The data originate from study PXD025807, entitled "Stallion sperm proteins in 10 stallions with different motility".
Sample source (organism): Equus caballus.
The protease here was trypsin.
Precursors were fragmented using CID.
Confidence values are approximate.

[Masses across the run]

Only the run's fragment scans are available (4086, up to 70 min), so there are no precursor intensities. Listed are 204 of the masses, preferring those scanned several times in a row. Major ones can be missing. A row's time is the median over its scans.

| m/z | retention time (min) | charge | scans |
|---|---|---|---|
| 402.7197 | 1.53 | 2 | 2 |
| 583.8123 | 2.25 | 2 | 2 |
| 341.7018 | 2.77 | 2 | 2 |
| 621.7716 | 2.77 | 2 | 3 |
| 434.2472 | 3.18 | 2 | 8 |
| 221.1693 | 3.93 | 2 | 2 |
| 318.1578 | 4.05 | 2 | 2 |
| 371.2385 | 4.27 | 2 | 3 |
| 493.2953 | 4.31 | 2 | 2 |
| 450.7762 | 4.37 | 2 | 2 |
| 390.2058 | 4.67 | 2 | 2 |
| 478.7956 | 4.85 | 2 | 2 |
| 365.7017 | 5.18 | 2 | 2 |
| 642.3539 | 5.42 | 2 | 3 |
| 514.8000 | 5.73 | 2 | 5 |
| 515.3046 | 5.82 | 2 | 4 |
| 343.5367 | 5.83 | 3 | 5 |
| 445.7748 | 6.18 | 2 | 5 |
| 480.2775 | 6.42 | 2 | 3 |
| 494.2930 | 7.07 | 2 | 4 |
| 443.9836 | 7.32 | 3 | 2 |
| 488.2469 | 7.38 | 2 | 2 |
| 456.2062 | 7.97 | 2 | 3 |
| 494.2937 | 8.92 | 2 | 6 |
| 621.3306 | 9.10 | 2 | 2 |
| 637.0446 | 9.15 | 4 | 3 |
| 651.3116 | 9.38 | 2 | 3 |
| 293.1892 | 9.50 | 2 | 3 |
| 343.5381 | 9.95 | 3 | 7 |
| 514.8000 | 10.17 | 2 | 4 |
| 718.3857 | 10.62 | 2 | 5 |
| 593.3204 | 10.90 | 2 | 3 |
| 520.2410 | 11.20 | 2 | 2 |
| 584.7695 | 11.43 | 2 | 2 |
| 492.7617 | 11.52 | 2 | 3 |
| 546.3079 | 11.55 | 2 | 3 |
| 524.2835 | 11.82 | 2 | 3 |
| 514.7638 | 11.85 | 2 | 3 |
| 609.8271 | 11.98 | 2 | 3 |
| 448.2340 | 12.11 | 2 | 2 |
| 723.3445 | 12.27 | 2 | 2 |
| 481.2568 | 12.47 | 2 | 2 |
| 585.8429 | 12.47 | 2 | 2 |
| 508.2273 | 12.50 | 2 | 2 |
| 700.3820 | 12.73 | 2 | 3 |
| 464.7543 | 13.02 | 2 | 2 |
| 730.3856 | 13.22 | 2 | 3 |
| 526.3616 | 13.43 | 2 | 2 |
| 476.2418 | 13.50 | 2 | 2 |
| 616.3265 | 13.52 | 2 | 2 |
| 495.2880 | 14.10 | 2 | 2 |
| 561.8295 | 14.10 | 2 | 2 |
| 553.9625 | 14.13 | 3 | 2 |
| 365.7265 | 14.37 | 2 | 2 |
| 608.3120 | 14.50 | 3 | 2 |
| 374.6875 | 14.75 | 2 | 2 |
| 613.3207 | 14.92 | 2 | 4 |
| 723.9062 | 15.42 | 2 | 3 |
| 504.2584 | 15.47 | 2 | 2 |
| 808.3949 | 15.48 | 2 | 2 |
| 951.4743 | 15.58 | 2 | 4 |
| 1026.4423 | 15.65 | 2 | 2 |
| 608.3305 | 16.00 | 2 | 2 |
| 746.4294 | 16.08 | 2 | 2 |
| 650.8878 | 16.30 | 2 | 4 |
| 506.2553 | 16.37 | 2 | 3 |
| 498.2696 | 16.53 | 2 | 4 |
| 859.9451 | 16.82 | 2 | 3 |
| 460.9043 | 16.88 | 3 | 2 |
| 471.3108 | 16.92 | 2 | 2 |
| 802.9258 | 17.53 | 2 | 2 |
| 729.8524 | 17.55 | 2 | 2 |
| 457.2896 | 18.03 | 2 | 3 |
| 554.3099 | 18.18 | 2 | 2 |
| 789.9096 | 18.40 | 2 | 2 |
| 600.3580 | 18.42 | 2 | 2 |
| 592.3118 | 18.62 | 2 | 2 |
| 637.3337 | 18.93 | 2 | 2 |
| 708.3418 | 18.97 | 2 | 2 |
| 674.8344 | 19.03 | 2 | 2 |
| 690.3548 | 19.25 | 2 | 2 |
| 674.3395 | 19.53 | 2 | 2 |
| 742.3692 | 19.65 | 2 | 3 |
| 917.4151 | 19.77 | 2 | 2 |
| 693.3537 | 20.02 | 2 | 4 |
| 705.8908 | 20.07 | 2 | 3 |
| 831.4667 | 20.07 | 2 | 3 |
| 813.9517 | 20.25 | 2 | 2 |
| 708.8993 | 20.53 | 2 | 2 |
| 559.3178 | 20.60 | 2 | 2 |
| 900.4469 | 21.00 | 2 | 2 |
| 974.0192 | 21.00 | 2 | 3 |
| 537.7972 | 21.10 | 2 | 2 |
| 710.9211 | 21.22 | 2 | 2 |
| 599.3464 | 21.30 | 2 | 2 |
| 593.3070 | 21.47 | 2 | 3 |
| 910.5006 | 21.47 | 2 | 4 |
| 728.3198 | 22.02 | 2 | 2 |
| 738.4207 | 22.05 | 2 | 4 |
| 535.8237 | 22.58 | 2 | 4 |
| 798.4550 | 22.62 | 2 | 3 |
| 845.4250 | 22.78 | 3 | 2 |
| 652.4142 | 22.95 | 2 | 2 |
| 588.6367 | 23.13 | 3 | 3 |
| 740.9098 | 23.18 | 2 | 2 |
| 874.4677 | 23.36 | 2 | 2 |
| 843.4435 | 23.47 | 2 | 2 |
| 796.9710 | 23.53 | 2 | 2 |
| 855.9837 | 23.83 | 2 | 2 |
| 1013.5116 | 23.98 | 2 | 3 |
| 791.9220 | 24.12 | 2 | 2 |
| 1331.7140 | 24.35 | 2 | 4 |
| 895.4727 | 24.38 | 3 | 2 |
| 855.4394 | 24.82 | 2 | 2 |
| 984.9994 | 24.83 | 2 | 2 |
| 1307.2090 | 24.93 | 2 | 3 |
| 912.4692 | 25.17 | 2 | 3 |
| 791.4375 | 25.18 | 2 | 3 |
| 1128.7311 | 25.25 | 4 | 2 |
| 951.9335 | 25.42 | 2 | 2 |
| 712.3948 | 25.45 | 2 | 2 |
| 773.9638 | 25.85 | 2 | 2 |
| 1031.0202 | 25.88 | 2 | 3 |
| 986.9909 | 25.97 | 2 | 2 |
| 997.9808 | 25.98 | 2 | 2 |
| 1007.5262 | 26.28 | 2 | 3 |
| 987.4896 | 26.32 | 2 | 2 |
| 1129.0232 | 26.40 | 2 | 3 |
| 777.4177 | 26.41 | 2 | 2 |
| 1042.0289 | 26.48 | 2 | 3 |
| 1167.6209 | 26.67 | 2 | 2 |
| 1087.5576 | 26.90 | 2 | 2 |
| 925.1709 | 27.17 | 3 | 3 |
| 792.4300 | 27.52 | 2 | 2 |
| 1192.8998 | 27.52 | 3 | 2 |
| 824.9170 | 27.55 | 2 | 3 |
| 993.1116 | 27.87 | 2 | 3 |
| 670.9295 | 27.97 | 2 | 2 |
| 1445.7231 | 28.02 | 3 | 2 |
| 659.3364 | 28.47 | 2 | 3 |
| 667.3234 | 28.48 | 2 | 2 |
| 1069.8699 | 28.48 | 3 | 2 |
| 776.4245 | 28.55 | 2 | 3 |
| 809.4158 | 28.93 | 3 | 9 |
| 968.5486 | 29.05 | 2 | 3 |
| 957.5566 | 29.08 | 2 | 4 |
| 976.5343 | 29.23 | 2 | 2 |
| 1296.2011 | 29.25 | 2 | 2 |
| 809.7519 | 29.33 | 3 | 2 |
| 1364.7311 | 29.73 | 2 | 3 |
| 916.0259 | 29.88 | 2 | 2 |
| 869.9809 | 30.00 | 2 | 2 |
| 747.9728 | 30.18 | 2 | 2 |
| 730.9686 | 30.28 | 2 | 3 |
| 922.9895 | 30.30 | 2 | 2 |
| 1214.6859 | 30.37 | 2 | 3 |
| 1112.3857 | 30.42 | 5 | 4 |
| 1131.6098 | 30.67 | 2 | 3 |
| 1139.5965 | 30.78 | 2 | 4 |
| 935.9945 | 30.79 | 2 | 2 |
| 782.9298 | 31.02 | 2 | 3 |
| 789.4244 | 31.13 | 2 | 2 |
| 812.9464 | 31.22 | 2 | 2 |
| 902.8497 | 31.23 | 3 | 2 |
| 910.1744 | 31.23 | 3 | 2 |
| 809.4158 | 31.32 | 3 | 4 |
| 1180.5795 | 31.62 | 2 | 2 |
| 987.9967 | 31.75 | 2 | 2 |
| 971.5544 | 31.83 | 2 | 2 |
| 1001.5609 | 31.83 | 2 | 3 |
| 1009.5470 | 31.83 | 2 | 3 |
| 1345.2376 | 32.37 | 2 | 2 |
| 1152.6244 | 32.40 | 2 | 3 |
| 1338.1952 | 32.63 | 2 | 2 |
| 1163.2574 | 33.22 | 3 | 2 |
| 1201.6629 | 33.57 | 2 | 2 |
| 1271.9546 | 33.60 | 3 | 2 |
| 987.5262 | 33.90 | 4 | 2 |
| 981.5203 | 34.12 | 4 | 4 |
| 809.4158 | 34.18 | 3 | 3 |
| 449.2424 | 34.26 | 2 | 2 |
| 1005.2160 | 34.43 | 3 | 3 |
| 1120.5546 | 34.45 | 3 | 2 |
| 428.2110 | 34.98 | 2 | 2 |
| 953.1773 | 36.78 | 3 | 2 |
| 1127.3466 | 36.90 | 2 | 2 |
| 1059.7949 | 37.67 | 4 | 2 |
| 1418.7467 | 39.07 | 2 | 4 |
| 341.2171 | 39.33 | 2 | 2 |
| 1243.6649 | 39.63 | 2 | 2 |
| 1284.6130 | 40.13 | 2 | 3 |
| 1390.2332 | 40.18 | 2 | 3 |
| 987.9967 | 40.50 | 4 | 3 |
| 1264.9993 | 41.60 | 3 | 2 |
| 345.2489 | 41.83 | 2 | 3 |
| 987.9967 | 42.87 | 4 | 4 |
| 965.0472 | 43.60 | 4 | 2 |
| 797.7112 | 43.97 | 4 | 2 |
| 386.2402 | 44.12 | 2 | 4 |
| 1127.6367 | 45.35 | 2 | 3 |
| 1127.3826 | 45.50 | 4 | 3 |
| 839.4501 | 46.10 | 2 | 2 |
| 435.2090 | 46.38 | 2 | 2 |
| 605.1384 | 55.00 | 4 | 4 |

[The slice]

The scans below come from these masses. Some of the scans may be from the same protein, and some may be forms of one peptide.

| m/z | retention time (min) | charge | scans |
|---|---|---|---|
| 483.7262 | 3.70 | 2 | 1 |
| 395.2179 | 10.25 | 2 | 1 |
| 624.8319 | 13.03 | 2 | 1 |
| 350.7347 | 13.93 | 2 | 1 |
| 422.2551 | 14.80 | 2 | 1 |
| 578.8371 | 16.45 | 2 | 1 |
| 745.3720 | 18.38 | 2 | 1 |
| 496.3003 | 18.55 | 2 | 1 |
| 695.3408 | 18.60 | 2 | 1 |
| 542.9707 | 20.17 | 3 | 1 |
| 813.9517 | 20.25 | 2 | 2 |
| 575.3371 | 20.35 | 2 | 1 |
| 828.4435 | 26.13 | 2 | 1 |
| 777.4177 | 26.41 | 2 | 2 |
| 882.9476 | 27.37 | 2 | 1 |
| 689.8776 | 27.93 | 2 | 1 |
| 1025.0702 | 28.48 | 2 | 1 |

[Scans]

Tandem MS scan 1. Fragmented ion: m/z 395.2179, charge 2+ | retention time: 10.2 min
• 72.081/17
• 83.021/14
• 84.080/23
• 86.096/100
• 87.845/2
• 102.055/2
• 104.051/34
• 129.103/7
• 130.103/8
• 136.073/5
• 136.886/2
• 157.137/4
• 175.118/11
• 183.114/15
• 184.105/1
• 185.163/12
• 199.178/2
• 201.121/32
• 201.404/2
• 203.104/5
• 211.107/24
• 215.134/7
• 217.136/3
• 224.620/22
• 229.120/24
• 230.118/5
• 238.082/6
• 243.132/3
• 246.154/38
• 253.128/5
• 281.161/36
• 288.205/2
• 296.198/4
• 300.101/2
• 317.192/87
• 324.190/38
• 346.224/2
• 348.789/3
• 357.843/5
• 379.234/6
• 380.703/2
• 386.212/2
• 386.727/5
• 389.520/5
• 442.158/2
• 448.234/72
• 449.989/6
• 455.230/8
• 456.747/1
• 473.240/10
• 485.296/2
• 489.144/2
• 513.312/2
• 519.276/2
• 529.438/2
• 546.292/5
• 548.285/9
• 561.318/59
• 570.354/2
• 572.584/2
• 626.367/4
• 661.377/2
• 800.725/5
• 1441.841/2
Marked peaks: 175.12 y_1 +R, 246.15 y_2 +A, 317.19 y_3 +A, 448.23 y_4 +M, 224.62 y_4++, 561.32 y_5 +L, 281.16 y_5++, 229.12 b_2 +EV, 473.24 b_4 +LM, 211.11 b_2-H2O, 324.19 b_3-H2O, 455.23 b_4-H2O, 102.06 a_1, 201.12 a_2, 386.21 precursor-H2O++, 72.08 V immonium, 86.10 L/I immonium, 104.05 M immonium
Call: EVLMAAR (near certain)

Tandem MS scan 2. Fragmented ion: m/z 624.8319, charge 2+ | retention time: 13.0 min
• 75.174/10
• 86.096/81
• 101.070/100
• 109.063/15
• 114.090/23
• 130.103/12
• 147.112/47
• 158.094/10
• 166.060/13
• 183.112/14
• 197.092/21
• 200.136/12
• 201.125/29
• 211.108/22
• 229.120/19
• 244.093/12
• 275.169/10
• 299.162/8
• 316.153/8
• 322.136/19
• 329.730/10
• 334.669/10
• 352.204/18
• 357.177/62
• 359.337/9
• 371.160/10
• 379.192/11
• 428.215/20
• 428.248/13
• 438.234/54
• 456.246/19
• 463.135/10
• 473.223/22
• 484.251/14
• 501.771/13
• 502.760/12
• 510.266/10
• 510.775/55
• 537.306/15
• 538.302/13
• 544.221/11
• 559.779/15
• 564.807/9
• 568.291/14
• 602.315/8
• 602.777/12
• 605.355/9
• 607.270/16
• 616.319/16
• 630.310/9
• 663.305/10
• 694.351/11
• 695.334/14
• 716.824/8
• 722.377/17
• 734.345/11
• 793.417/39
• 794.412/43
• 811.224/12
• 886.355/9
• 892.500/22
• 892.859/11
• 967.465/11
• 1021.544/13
Marked peaks: 147.11 y_1 +K, 275.17 y_2 +Q, 438.23 y_3 +Y, 537.31 y_4 +V, 722.38 y_6 +NA, 793.42 y_7 +A, 892.50 y_8 +V, 510.78 y_9++ +Q, 568.29 y_10++ +D, 229.12 b_2 +LD, 357.18 b_3 +Q, 456.25 b_4 +V, 559.78 y_10-NH3++, 211.11 b_2-H2O, 510.27 b_5-NH3, 694.35 b_7-H2O, 695.33 b_7-NH3, 794.41 b_8-NH3, 201.13 a_2, 428.25 a_4, 616.32 precursor-NH3++, 244.09 int. DQ, 86.10 L/I immonium, 101.07 Q immonium
Call: LDQVANAVYQK (near certain)

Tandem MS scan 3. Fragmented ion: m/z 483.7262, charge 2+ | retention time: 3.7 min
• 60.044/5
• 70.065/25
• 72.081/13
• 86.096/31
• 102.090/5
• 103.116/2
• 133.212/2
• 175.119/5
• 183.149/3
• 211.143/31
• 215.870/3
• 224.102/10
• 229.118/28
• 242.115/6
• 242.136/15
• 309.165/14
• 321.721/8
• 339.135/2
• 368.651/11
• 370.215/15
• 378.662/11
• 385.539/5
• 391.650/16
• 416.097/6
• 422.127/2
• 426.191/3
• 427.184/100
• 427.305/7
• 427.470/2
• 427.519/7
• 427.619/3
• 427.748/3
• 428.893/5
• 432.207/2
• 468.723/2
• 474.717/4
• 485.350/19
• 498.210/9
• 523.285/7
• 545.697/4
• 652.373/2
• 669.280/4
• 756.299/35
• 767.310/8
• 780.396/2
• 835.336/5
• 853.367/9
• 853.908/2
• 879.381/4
Marked peaks: 175.12 y_1 +R, 498.21 y_3 +C(cam)Y, 669.28 y_5 +GN, 756.30 y_6 +S, 378.66 y_6++, 853.37 y_7 +P, 427.18 y_7++, 211.14 b_2 +LP, 835.34 y_7-H2O, 183.15 a_2, 474.72 precursor-H2O++, 224.10 int. PSG-H2O, 242.12 int. PSG, 60.04 S immonium, 70.07 P immonium, 86.10 L/I immonium
Call: LPSGNC(cam)YR (near certain)

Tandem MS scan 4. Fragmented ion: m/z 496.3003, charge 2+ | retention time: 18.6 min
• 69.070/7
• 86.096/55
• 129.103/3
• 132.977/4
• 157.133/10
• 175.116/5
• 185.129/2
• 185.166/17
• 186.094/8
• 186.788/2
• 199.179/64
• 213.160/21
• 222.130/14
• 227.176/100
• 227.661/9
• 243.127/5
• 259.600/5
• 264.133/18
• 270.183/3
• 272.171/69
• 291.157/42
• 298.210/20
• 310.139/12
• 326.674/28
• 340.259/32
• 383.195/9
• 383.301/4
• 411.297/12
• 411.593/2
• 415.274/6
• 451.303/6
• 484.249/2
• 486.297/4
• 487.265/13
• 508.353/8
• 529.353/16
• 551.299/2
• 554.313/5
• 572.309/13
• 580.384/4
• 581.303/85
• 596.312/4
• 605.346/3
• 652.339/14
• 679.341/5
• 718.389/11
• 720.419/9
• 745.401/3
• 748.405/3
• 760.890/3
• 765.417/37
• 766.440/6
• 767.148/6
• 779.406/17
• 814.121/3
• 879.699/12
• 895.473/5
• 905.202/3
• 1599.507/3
Marked peaks: 175.12 y_1 +R, 272.17 y_2 +P, 484.25 y_4 +PD, 581.30 y_5 +P, 291.16 y_5++, 652.34 y_6 +A, 326.67 y_6++, 765.42 y_7 +L, 227.18 b_2 +LI, 340.26 b_3 +L, 411.30 b_4 +A, 508.35 b_5 +P, 720.42 b_7 +PD, 748.41 y_7-NH3, 199.18 a_2, 383.30 a_4, 157.13 int. LA-CO, 185.13 int. LA, 298.21 int. ILA, 310.14 int. PPD, 86.10 L/I immonium
Call: LILAPPDPR (near certain)

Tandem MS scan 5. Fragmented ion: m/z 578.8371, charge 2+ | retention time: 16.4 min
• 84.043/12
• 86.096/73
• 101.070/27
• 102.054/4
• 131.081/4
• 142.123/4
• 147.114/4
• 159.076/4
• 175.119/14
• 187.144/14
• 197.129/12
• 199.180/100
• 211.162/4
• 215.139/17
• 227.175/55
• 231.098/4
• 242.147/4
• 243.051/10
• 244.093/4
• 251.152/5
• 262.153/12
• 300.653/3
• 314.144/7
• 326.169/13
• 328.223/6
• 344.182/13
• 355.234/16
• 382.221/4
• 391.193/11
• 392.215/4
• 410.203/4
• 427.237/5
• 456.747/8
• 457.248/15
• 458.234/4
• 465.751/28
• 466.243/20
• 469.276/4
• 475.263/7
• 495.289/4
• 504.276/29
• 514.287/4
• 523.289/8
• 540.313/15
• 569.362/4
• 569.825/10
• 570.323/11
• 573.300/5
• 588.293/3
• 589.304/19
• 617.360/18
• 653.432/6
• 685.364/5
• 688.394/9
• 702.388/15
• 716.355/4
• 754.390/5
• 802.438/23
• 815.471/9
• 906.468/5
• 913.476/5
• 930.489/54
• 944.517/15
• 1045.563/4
Marked peaks: 175.12 y_1 +R, 262.15 y_2 +S, 391.19 y_3 +E, 504.28 y_4 +I, 617.36 y_5 +I, 688.39 y_6 +A, 802.44 y_7 +N, 930.49 y_8 +Q, 465.75 y_8++, 227.18 b_2 +LI, 355.23 b_3 +Q, 469.28 b_4 +N, 540.31 b_5 +A, 913.48 y_8-NH3, 456.75 y_8-H2O++, 523.29 b_5-NH3, 199.18 a_2, 569.83 precursor-H2O++, 570.32 precursor-NH3++, 242.15 int. IQ, 314.14 int. QNA, 84.04 E-H2O immonium, 86.10 L/I immonium, 101.07 Q immonium, 102.05 E immonium
Call: LIQNAIIESR (near certain)
Probably mixed in: LTELLNSNVR [z=2] - 215.14 b_2, 344.18 b_3, 475.26 y_4, 589.30 y_5, 702.39 y_6, 815.47 y_7, 944.52 y_8, 1045.56 y_9

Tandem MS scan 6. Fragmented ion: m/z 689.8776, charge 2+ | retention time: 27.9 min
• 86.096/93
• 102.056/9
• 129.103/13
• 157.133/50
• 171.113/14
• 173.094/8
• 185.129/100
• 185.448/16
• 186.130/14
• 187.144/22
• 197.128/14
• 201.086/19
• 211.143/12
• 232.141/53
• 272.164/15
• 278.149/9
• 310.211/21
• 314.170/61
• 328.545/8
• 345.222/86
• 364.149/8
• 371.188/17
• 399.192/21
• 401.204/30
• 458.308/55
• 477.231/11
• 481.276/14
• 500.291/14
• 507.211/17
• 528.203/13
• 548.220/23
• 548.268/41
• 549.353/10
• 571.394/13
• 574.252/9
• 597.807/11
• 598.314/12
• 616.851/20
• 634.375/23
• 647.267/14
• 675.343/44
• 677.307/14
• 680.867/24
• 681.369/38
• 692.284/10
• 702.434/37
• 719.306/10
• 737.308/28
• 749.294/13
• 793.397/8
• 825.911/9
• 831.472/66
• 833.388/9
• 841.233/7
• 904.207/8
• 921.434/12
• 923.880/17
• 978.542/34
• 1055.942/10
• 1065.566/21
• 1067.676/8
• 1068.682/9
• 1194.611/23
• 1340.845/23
Marked peaks: 232.14 y_2 +GR, 345.22 y_3 +L, 458.31 y_4 +I, 571.39 y_5 +L, 702.43 y_6 +M, 831.47 y_7 +E, 978.54 y_8 +F, 1065.57 y_9 +S, 1194.61 y_10 +E, 597.81 y_10++, 185.13 b_2 +LA, 314.17 b_3 +E, 401.20 b_4 +S, 548.27 b_5 +F, 677.31 b_6 +E, 921.43 b_8 +ML, 157.13 a_2, 680.87 precursor-H2O++, 681.37 precursor-NH3++, 171.11 int. LG, 201.09 int. AE, 364.15 int. ESF, 86.10 L/I immonium, 186.13 b_2 13C, 598.31 y_10++ 13C
Call: LAESFEMLILGR (near certain)

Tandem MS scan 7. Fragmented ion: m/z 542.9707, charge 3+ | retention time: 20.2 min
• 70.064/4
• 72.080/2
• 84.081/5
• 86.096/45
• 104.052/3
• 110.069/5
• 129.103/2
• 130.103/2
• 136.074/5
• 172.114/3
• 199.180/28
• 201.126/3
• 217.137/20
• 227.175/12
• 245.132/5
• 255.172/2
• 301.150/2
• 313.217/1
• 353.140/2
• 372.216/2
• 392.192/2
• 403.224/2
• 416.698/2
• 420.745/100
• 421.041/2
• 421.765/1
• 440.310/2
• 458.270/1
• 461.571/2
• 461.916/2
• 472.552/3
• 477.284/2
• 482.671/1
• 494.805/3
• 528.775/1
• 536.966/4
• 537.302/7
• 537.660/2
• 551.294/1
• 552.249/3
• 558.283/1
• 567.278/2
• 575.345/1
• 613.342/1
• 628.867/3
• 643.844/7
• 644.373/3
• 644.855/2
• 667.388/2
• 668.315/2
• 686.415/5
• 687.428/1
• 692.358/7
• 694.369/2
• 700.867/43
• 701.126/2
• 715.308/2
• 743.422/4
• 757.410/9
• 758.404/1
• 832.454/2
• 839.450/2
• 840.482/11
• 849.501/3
Marked peaks: 403.22 y_3 +IDR, 686.42 y_6 +GLL, 643.84 y_11++, 700.87 y_12++ +N, 757.41 y_13++ +I, 227.18 b_2 +LI, 832.45 y_7-NH3, 692.36 y_12-NH3++, 199.18 a_2, 313.22 a_3, 536.97 precursor-H2O+++, 537.30 precursor-NH3+++, 301.15 int. NSV, 72.08 V immonium, 86.10 L/I immonium, 110.07 H immonium, 136.07 Y immonium
Call: LINSVNHYGLLIDR (very likely)

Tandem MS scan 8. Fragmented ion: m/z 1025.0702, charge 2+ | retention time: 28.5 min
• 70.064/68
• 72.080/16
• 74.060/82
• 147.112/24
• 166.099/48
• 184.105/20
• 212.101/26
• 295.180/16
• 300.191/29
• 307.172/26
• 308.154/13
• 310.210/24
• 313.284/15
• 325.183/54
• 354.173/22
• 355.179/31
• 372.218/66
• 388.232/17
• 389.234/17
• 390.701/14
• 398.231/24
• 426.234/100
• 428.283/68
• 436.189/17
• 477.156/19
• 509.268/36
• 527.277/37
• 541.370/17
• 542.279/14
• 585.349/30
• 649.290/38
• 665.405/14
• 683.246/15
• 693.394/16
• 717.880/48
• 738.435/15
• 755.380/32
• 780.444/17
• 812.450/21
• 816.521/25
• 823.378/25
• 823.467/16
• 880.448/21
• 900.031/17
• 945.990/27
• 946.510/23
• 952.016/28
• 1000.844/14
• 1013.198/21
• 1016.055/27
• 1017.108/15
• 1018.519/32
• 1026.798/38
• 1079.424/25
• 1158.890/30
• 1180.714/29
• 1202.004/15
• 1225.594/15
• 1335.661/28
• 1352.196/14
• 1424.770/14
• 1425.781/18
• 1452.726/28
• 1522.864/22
Marked peaks: 147.11 y_1 +K, 428.28 y_4 +PAL, 541.37 y_5 +L, 816.52 y_7 +FK, 1522.86 y_13, 812.45 y_14++ +T, 212.10 b_2 +NP, 325.18 b_3 +L, 426.23 b_4 +T, 527.28 b_5 +T, 755.38 b_7 +VE, 952.02 b_17++, 307.17 b_3-H2O, 308.15 b_3-NH3, 509.27 b_5-H2O, 184.11 a_2, 1016.06 precursor-H2O++, 70.06 P immonium, 72.08 V immonium, 74.06 T immonium
Call: NPLTTVEDSYLFKLPALK (near certain)

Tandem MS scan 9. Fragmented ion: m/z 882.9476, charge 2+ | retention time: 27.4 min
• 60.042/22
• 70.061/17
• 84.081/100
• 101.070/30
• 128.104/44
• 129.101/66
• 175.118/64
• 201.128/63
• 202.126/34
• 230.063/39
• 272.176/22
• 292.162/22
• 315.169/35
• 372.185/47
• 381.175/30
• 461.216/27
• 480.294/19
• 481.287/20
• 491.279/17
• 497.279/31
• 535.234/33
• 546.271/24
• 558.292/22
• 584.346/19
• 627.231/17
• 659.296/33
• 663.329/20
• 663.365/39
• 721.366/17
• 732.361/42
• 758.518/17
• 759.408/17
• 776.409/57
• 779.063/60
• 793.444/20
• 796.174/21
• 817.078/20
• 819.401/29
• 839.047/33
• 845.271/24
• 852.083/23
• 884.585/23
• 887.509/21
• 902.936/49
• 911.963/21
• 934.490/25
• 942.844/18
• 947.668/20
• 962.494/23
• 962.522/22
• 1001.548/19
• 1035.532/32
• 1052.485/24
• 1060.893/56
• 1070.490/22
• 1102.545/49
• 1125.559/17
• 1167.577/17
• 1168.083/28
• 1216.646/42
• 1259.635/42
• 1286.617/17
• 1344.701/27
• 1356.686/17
Marked peaks: 175.12 y_1 +R, 546.27 y_4 +QGW, 732.36 y_5 +W, 1102.55 y_8 +LWA, 1344.70 y_10 +EL, 292.16 b_2 +KY, 663.33 b_5 +EEL, 776.41 b_6 +L, 962.49 b_7 +W, 934.49 a_7, 84.08 K-NH3 immonium, 101.07 Q immonium
Call: KYEELLWAWQGWR (near certain)

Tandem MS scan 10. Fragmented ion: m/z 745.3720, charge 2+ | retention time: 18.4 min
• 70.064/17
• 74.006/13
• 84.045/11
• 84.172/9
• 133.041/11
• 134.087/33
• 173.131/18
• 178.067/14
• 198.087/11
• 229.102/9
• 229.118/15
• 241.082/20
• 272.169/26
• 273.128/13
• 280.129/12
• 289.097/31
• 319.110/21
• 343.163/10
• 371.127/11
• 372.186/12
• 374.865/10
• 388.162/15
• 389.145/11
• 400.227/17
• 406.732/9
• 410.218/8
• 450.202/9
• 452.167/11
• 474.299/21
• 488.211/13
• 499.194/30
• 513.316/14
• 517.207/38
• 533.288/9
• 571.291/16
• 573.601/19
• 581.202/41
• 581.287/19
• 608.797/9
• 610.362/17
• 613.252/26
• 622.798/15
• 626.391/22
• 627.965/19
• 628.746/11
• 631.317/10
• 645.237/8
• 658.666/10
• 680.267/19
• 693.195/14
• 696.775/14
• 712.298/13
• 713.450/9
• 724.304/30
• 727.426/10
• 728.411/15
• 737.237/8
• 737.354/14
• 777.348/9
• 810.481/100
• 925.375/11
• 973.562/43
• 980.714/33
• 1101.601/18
Marked peaks: 272.17 y_2 +PR, 400.23 y_3 +Q, 513.32 y_4 +I, 626.39 y_5 +L, 810.48 y_7 +PS, 973.56 y_8 +Y, 1101.60 y_9 +Q, 631.32 y_10++ +C(cam), 229.12 b_2 +EV, 389.15 b_3 +C(cam), 517.21 b_4 +Q, 680.27 b_5 +Y, 622.80 y_10-NH3++, 499.19 b_4-H2O, 388.16 int. VC(cam)Q, 70.06 P immonium, 84.05 E-H2O immonium
Call: EVC(cam)QYPSLIQPR (very likely)

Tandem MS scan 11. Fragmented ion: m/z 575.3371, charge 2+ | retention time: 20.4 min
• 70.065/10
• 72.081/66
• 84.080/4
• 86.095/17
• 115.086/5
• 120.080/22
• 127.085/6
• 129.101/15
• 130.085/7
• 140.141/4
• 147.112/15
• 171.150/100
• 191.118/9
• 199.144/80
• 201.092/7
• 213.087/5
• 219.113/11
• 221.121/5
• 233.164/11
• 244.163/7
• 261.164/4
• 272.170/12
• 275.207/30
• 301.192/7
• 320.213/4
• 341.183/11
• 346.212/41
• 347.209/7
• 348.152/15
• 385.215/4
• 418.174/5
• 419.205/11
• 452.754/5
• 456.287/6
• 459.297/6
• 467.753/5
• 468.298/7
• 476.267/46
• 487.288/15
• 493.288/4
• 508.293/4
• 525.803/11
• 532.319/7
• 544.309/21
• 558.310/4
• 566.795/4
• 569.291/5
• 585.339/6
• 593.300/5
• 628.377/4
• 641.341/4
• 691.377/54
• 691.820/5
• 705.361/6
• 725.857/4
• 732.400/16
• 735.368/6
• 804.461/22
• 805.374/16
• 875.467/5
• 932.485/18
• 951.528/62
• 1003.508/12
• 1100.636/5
Marked peaks: 147.11 y_1 +K, 275.21 y_2 +K, 487.29 y_4 +PD, 544.31 y_5 +G, 691.38 y_6 +F, 804.46 y_7 +I, 951.53 y_8 +F, 476.27 y_8++, 525.80 y_9++ +V, 199.14 b_2 +VV, 346.21 b_3 +F, 459.30 b_4 +I, 875.47 b_8, 129.10 y_1-H2O, 130.09 y_1-NH3, 467.75 y_8-NH3++, 171.15 a_2, 213.09 int. PD, 341.18 int. PDK, 70.07 P immonium, 72.08 V immonium, 84.08 K-NH3 immonium, 86.10 L/I immonium, 120.08 F immonium
Call: VVFIFGPDKK (near certain)

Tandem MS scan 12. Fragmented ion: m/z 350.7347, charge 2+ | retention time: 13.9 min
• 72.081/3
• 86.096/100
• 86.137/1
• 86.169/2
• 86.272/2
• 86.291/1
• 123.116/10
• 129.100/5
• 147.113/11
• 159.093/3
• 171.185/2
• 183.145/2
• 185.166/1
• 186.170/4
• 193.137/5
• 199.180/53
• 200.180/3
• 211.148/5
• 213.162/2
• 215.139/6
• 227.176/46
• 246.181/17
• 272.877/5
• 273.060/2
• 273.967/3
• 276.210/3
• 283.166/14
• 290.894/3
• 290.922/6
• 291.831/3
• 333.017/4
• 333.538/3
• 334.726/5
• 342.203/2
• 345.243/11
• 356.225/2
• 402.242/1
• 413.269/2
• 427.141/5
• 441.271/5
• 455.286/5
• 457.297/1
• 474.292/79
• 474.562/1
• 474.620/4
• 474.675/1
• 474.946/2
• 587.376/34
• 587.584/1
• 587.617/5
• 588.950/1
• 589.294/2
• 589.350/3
Marked peaks: no ion series assigned
Call: none found

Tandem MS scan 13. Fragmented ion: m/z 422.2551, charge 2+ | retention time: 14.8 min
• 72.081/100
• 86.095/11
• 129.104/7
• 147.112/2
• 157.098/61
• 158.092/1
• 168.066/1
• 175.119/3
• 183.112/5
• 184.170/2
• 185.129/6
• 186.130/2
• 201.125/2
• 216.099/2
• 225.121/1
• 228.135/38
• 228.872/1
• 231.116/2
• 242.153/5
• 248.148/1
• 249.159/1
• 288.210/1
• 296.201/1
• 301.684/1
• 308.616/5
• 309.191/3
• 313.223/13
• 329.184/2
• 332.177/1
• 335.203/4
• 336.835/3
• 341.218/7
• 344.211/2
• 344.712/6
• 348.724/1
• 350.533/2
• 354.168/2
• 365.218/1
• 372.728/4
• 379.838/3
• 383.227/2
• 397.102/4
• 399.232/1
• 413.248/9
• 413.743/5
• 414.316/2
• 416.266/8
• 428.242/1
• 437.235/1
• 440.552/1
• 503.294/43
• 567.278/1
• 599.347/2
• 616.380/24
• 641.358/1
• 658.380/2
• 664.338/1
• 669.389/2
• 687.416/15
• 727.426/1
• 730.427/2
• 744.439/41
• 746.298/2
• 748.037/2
Marked peaks: 175.12 y_1 +R, 416.27 y_3 +QL, 503.29 y_4 +S, 616.38 y_5 +L, 687.42 y_6 +A, 344.21 y_6++, 744.44 y_7 +G, 372.73 y_7++, 157.10 b_2 +VG, 228.14 b_3 +A, 341.22 b_4 +L, 669.39 b_7 +SQL, 158.09 y_1-NH3, 399.23 y_3-NH3, 599.35 y_5-NH3, 335.20 y_6-H2O++, 129.10 a_2, 313.22 a_4, 413.25 precursor-H2O++, 413.74 precursor-NH3++, 183.11 int. LS-H2O, 185.13 int. AL, 201.13 int. LS, 216.10 int. SQ, 329.18 int. LSQ, 72.08 V immonium, 86.10 L/I immonium, 186.13 int. AL 13C
Call: VGALSQLR (near certain)

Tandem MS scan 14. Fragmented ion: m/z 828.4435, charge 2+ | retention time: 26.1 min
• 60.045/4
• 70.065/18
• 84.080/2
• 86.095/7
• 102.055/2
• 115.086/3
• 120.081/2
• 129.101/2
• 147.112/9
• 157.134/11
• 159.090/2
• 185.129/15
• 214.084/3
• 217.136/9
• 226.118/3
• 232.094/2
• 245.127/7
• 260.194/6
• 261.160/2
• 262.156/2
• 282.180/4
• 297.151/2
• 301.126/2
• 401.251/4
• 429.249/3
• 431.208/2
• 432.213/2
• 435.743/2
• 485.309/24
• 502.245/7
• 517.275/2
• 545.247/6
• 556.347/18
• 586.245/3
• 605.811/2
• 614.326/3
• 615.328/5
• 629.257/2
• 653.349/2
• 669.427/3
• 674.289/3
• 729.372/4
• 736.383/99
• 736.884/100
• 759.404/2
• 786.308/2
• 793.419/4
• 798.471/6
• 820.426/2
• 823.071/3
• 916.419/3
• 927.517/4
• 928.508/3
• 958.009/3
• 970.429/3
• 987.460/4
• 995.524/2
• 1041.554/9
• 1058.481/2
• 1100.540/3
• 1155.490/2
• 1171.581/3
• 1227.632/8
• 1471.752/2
Marked peaks: 147.11 y_1 +K, 260.19 y_2 +I, 485.31 y_4 +PQ, 556.35 y_5 +A, 669.43 y_6 +I, 798.47 y_7 +E, 927.52 y_8 +E, 1041.55 y_9 +N, 1227.63 y_10 +W, 614.33 y_10++, 1471.75 y_12 +PF, 736.38 y_12++, 185.13 b_2 +AL, 282.18 b_3 +P, 429.25 b_4 +F, 615.33 b_5 +W, 729.37 b_6 +N, 987.46 b_8 +EE, 1100.54 b_9 +I, 1171.58 b_10 +A, 129.10 y_1-H2O, 605.81 y_10-NH3++, 970.43 b_8-NH3, 157.13 a_2, 401.25 a_4, 226.12 int. PQ, 245.13 int. PF, 301.13 int. WN, 431.21 int. PFW, 545.25 int. PFWN, 674.29 int. PFWNE, 70.07 P immonium, 84.08 K-NH3 immonium, 86.10 L/I immonium, 102.06 E immonium, 120.08 F immonium, 159.09 W immonium, 736.88 y_12++ 13C
Call: ALPFWNEEIAPQIK (near certain)

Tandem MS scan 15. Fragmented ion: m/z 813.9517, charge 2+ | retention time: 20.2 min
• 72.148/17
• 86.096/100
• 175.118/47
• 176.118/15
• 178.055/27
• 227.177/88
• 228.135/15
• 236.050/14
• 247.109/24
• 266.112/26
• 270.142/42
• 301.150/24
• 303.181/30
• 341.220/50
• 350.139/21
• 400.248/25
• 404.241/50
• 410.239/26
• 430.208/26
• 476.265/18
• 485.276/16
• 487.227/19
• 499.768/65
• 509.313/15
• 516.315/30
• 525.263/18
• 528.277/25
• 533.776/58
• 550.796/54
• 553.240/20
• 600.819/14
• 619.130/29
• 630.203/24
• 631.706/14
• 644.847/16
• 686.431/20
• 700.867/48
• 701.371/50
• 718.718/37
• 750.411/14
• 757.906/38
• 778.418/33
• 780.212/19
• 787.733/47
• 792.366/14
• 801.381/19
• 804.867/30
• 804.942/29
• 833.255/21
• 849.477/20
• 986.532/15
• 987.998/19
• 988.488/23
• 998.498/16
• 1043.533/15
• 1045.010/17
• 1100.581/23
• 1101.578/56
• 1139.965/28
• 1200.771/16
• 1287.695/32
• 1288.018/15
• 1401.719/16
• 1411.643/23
Same neutral mass as scan 7, in a different charge state and at about the same time. Recurring here: scan 7's b_2, y_6 and y_12++.
Marked peaks: 175.12 y_1 +R, 516.32 y_4 +LID, 686.43 y_6 +GL, 849.48 y_7 +Y, 986.53 y_8 +H, 1100.58 y_9 +N, 550.80 y_9++, 700.87 y_12++ +NSV, 227.18 b_2 +LI, 341.22 b_3 +N, 778.42 b_7, 998.50 b_9 +YG, 410.24 b_4-H2O, 509.31 b_5-H2O, 804.94 precursor-H2O++, 301.15 int. NSV, 86.10 L/I immonium, 701.37 y_12++ 13C
Call: LINSVNHYGLLIDR (near certain)

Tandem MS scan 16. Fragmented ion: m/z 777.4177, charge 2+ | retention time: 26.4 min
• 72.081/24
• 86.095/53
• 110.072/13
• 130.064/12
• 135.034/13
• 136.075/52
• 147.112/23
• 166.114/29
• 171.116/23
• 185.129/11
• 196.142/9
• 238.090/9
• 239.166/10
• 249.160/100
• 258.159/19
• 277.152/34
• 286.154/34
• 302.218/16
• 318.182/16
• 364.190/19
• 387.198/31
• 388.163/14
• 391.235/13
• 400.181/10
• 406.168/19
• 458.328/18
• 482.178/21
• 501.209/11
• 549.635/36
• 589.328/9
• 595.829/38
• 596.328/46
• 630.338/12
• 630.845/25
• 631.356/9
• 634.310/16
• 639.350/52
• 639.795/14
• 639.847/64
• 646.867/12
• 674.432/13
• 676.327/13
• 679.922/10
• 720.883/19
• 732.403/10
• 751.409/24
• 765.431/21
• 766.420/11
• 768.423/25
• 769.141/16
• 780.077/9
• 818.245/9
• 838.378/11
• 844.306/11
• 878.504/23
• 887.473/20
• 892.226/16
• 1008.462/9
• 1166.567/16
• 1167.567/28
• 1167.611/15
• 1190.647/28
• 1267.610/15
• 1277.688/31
Marked peaks: 147.11 y_1 +K, 391.24 y_3 +LM, 765.43 y_7, 878.50 y_8 +I, 1190.65 y_11 +PSQ, 595.83 y_11++, 1277.69 y_12 +S, 639.35 y_12++, 720.88 y_13++ +Y, 277.15 b_2 +LY, 364.19 b_3 +S, 676.33 b_6 +PSQ, 630.34 y_12-H2O++, 630.85 y_12-NH3++, 249.16 a_2, 768.42 precursor-H2O++, 318.18 int. AFV, 400.18 int. SPSQ, 72.08 V immonium, 86.10 L/I immonium, 136.08 Y immonium, 596.33 y_11++ 13C, 639.85 y_12++ 13C
Call: LYSPSQIGAFVLMK (very likely)

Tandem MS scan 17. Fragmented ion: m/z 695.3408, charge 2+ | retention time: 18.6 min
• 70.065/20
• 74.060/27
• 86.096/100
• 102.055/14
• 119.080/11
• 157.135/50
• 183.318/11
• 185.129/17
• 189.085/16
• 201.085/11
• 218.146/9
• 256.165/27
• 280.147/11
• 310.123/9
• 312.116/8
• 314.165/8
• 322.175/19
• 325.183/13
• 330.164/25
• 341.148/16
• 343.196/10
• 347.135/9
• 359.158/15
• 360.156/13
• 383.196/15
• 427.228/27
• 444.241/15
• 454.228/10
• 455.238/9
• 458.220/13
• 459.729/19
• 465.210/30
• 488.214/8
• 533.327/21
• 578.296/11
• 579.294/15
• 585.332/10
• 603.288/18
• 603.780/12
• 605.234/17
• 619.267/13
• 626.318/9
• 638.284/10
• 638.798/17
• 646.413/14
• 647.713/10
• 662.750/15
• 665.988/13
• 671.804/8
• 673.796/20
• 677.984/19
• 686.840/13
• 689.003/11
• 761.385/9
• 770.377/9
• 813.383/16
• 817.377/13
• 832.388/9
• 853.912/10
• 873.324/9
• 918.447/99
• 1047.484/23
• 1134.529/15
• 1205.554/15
Marked peaks: 465.21 y_4, 578.30 y_5 +L, 918.45 y_8 +PGW, 459.73 y_8++, 1047.48 y_9 +E, 1134.53 y_10 +S, 1205.55 y_11 +A, 603.29 y_11++, 638.80 y_12++ +A, 185.13 b_2 +LA, 256.17 b_3 +A, 343.20 b_4 +S, 626.32 b_7 +EPG, 347.14 y_3-NH3, 325.18 b_4-H2O, 454.23 b_5-H2O, 157.14 a_2, 686.84 precursor-NH3++, 359.16 int. AASE, 70.07 P immonium, 74.06 T immonium, 86.10 L/I immonium, 102.06 E immonium
Call: LAASEPGWLTC(cam)GK (near certain)

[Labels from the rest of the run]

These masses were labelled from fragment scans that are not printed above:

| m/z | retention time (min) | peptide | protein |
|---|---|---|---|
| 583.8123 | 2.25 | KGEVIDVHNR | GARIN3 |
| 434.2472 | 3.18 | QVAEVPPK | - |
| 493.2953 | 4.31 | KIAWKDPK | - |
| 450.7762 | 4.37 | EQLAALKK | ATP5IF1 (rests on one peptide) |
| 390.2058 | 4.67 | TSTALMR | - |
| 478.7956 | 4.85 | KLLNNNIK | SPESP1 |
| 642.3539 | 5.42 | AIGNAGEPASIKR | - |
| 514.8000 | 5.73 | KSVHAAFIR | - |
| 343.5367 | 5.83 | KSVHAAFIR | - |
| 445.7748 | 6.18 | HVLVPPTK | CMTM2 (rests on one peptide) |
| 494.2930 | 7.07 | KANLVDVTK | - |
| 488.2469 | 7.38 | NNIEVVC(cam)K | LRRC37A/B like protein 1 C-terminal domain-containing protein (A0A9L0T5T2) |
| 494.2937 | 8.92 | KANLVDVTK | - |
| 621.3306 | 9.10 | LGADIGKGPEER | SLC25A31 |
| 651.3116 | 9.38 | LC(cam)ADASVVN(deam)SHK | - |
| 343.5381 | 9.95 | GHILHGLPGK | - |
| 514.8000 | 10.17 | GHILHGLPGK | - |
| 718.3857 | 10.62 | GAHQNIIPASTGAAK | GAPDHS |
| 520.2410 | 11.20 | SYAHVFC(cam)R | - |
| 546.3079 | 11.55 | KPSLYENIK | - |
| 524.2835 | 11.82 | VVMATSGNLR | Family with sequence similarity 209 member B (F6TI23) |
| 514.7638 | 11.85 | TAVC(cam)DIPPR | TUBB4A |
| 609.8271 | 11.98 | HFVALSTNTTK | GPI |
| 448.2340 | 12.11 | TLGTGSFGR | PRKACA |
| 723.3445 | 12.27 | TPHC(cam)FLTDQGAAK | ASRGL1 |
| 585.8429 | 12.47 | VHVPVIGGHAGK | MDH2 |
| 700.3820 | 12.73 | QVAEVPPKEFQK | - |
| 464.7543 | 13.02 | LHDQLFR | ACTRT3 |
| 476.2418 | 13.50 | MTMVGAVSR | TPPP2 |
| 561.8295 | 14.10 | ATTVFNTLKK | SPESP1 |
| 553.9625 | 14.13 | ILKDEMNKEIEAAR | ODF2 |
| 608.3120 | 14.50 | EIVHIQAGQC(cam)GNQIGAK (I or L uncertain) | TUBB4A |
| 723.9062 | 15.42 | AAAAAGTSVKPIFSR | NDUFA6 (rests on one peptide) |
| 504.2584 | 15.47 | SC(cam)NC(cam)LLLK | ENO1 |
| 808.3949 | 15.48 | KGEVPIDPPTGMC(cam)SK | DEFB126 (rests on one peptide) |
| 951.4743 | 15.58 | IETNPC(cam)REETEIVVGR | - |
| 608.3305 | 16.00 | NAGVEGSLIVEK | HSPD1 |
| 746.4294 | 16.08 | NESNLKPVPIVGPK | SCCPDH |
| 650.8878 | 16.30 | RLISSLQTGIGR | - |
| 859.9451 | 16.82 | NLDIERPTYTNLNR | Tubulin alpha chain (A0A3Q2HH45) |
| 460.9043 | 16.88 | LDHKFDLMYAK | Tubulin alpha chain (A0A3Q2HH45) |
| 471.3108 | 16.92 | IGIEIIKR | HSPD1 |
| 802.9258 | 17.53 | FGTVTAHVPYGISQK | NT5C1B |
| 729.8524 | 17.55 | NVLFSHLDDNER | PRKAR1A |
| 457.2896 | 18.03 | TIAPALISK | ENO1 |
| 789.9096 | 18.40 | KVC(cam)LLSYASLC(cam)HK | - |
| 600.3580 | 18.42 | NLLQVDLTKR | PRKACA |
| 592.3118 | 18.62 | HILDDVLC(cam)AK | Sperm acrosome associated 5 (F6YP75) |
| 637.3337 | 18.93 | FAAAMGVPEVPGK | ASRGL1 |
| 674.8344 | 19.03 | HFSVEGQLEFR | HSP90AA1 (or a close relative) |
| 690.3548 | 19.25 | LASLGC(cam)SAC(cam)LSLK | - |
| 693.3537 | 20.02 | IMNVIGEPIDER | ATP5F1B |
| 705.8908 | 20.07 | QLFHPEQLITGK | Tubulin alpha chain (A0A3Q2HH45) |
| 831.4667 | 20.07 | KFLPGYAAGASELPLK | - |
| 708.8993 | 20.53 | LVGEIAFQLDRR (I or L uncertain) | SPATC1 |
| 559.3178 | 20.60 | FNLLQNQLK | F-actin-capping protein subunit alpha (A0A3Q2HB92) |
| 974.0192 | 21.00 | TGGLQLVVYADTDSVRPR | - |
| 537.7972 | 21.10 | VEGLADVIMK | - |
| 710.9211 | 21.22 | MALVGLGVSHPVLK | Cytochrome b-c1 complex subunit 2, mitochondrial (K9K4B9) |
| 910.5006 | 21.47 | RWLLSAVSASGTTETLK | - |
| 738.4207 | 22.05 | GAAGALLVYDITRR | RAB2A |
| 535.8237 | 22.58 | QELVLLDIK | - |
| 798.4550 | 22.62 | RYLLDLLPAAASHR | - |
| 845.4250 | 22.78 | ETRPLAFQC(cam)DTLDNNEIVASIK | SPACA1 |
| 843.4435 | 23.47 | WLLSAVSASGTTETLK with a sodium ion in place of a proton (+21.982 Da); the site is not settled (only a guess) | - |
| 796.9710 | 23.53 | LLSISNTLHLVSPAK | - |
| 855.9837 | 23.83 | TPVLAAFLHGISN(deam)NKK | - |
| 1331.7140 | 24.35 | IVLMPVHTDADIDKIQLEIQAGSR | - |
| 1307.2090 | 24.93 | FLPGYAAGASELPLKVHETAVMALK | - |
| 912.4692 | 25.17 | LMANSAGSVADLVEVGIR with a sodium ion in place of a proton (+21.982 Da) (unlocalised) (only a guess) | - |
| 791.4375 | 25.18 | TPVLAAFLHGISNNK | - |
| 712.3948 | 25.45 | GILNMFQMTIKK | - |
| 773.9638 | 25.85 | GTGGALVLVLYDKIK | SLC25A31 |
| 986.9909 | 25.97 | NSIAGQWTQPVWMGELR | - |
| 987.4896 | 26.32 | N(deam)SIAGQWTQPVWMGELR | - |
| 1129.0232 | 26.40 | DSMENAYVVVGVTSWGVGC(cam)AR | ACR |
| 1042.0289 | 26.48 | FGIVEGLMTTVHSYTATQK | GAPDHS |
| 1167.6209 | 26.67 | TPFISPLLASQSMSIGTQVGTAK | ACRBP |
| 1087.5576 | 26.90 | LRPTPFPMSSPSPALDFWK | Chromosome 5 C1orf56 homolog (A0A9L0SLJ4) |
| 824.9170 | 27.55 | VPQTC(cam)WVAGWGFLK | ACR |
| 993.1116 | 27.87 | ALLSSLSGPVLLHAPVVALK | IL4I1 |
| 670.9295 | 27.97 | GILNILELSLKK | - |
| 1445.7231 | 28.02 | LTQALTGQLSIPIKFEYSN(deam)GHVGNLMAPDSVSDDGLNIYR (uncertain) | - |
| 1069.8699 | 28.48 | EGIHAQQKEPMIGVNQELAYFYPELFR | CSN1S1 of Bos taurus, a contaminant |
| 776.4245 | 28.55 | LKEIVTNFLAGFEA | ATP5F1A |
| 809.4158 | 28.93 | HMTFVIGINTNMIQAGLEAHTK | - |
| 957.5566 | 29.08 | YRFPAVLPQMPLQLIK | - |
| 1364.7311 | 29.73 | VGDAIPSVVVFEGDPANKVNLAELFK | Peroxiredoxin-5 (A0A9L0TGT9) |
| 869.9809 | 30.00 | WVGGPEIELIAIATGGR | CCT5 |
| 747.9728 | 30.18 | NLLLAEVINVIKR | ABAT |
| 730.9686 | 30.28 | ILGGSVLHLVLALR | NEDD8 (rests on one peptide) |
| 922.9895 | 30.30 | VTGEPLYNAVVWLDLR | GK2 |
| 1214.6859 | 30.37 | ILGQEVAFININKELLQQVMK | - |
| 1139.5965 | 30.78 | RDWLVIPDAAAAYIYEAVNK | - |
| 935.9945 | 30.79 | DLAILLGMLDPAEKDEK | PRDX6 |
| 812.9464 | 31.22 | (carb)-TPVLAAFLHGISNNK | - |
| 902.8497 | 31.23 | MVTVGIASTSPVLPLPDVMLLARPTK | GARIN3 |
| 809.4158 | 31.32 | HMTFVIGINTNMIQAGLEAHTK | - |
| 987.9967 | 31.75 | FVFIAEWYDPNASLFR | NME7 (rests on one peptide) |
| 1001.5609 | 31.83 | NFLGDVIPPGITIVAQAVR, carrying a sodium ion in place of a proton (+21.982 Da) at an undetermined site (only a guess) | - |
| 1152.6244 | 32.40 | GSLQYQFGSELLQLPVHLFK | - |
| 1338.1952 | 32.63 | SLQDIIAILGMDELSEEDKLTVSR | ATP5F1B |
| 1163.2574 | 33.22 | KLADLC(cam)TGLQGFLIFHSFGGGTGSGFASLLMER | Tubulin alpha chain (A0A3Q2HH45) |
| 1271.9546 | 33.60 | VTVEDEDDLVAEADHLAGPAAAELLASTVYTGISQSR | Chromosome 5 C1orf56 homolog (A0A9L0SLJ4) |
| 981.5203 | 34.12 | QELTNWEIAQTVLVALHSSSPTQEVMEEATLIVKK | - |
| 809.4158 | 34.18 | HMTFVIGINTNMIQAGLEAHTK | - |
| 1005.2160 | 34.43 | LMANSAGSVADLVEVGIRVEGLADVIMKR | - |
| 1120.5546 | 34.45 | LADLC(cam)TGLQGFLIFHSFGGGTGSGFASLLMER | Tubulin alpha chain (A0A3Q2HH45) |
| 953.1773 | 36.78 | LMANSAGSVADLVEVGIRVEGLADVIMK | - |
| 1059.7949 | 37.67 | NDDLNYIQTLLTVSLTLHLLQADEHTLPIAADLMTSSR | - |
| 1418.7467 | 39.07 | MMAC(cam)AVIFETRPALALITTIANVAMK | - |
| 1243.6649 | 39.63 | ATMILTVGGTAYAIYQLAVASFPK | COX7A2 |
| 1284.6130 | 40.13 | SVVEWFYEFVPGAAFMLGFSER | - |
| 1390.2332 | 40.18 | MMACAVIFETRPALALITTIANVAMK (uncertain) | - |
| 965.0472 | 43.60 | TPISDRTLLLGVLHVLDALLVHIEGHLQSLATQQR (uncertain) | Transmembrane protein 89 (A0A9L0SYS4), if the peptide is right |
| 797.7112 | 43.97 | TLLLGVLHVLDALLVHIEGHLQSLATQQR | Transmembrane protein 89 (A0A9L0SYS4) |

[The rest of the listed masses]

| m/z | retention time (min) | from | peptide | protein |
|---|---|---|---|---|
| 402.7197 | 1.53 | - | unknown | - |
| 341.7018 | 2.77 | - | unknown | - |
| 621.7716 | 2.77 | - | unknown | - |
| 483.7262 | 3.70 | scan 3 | LPSGNC(cam)YR | AKAP4 |
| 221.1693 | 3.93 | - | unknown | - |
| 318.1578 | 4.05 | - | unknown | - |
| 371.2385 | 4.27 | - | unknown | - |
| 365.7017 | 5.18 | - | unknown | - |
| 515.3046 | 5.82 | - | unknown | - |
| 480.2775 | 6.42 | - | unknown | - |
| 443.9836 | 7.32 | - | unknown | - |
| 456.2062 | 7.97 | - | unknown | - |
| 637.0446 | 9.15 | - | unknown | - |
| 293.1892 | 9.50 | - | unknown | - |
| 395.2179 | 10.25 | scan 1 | EVLMAAR | ANKRD23 |
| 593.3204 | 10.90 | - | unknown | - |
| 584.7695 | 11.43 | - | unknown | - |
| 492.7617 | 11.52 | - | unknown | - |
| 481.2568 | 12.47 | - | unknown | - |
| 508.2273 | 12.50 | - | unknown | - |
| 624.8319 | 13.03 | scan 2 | LDQVANAVYQK | IZUMO4 |
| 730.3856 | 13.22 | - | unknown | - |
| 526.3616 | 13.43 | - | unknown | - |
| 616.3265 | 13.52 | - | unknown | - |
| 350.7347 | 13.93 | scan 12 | unknown | - |
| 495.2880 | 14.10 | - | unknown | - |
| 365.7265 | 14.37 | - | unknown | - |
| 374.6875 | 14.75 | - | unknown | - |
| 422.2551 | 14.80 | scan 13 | VGALSQLR | Chromosome 5 C1orf56 homolog (A0A9L0SLJ4) |
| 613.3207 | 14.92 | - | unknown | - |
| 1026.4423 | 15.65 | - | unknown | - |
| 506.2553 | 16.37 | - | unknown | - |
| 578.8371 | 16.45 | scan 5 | LIQNAIIESR | IZUMO4 |
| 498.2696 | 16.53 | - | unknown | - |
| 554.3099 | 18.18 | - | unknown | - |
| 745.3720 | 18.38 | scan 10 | EVC(cam)QYPSLIQPR | TEX101 |
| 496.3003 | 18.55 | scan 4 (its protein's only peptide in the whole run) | LILAPPDPR | LIPE (rests on one peptide) |
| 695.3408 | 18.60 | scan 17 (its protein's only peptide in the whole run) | LAASEPGWLTC(cam)GK | ARMT1 (rests on one peptide) |
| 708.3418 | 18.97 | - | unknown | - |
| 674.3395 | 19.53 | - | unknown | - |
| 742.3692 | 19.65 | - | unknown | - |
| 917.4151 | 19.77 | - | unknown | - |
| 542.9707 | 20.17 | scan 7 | LINSVNHYGLLIDR | NT5C1B |
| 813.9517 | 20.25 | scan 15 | LINSVNHYGLLIDR | NT5C1B |
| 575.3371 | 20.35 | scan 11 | VVFIFGPDKK | PRDX6 |
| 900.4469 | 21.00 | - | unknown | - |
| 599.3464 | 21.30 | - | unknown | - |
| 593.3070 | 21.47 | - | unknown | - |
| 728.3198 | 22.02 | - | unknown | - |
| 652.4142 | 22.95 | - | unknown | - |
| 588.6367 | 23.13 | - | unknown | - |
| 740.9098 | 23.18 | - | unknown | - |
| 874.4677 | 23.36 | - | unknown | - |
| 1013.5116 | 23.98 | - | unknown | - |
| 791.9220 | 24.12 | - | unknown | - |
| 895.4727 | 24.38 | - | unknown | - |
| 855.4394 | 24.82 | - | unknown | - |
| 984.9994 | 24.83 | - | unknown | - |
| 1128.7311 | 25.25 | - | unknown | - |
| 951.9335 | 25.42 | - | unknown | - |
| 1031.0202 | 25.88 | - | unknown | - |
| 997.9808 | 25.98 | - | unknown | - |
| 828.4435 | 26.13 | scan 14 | ALPFWNEEIAPQIK | PGAM2 |
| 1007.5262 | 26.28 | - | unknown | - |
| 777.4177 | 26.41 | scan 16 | LYSPSQIGAFVLMK | HSPA9 |
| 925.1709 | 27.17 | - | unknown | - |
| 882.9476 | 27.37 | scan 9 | KYEELLWAWQGWR | ACE |
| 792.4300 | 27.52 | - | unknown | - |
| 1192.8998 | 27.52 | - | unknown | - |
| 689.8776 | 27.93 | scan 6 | LAESFEMLILGR | SLC2A3 |
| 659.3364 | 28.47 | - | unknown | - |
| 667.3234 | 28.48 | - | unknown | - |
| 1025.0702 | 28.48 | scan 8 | NPLTTVEDSYLFKLPALK | LRRC37A/B like protein 1 C-terminal domain-containing protein (A0A9L0T5T2) |
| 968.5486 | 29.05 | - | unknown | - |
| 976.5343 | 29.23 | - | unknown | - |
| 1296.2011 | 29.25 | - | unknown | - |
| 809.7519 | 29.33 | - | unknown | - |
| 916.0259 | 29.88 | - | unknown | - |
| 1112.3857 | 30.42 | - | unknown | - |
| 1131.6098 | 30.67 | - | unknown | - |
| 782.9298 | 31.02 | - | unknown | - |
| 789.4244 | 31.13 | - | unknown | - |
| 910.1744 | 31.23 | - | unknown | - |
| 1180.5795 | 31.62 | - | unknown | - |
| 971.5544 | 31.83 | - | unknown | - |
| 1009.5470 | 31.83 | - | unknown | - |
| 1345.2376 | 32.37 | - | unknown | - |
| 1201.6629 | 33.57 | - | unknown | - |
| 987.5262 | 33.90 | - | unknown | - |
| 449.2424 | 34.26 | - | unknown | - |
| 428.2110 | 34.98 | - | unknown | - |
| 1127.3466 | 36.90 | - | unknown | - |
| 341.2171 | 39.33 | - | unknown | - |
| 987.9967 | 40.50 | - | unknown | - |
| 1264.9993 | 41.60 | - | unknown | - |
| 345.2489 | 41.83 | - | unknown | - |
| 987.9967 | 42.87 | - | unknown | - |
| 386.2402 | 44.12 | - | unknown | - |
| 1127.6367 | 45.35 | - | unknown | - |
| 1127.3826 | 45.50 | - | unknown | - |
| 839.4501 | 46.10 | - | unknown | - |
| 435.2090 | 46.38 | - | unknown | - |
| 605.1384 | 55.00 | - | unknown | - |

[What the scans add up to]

- Scans 2 and 5: 2 peptides of IZUMO family member 4 (IZUMO4, F6XSJ6). These scans cover residues 197-207 and 236-245 of its 480 residues.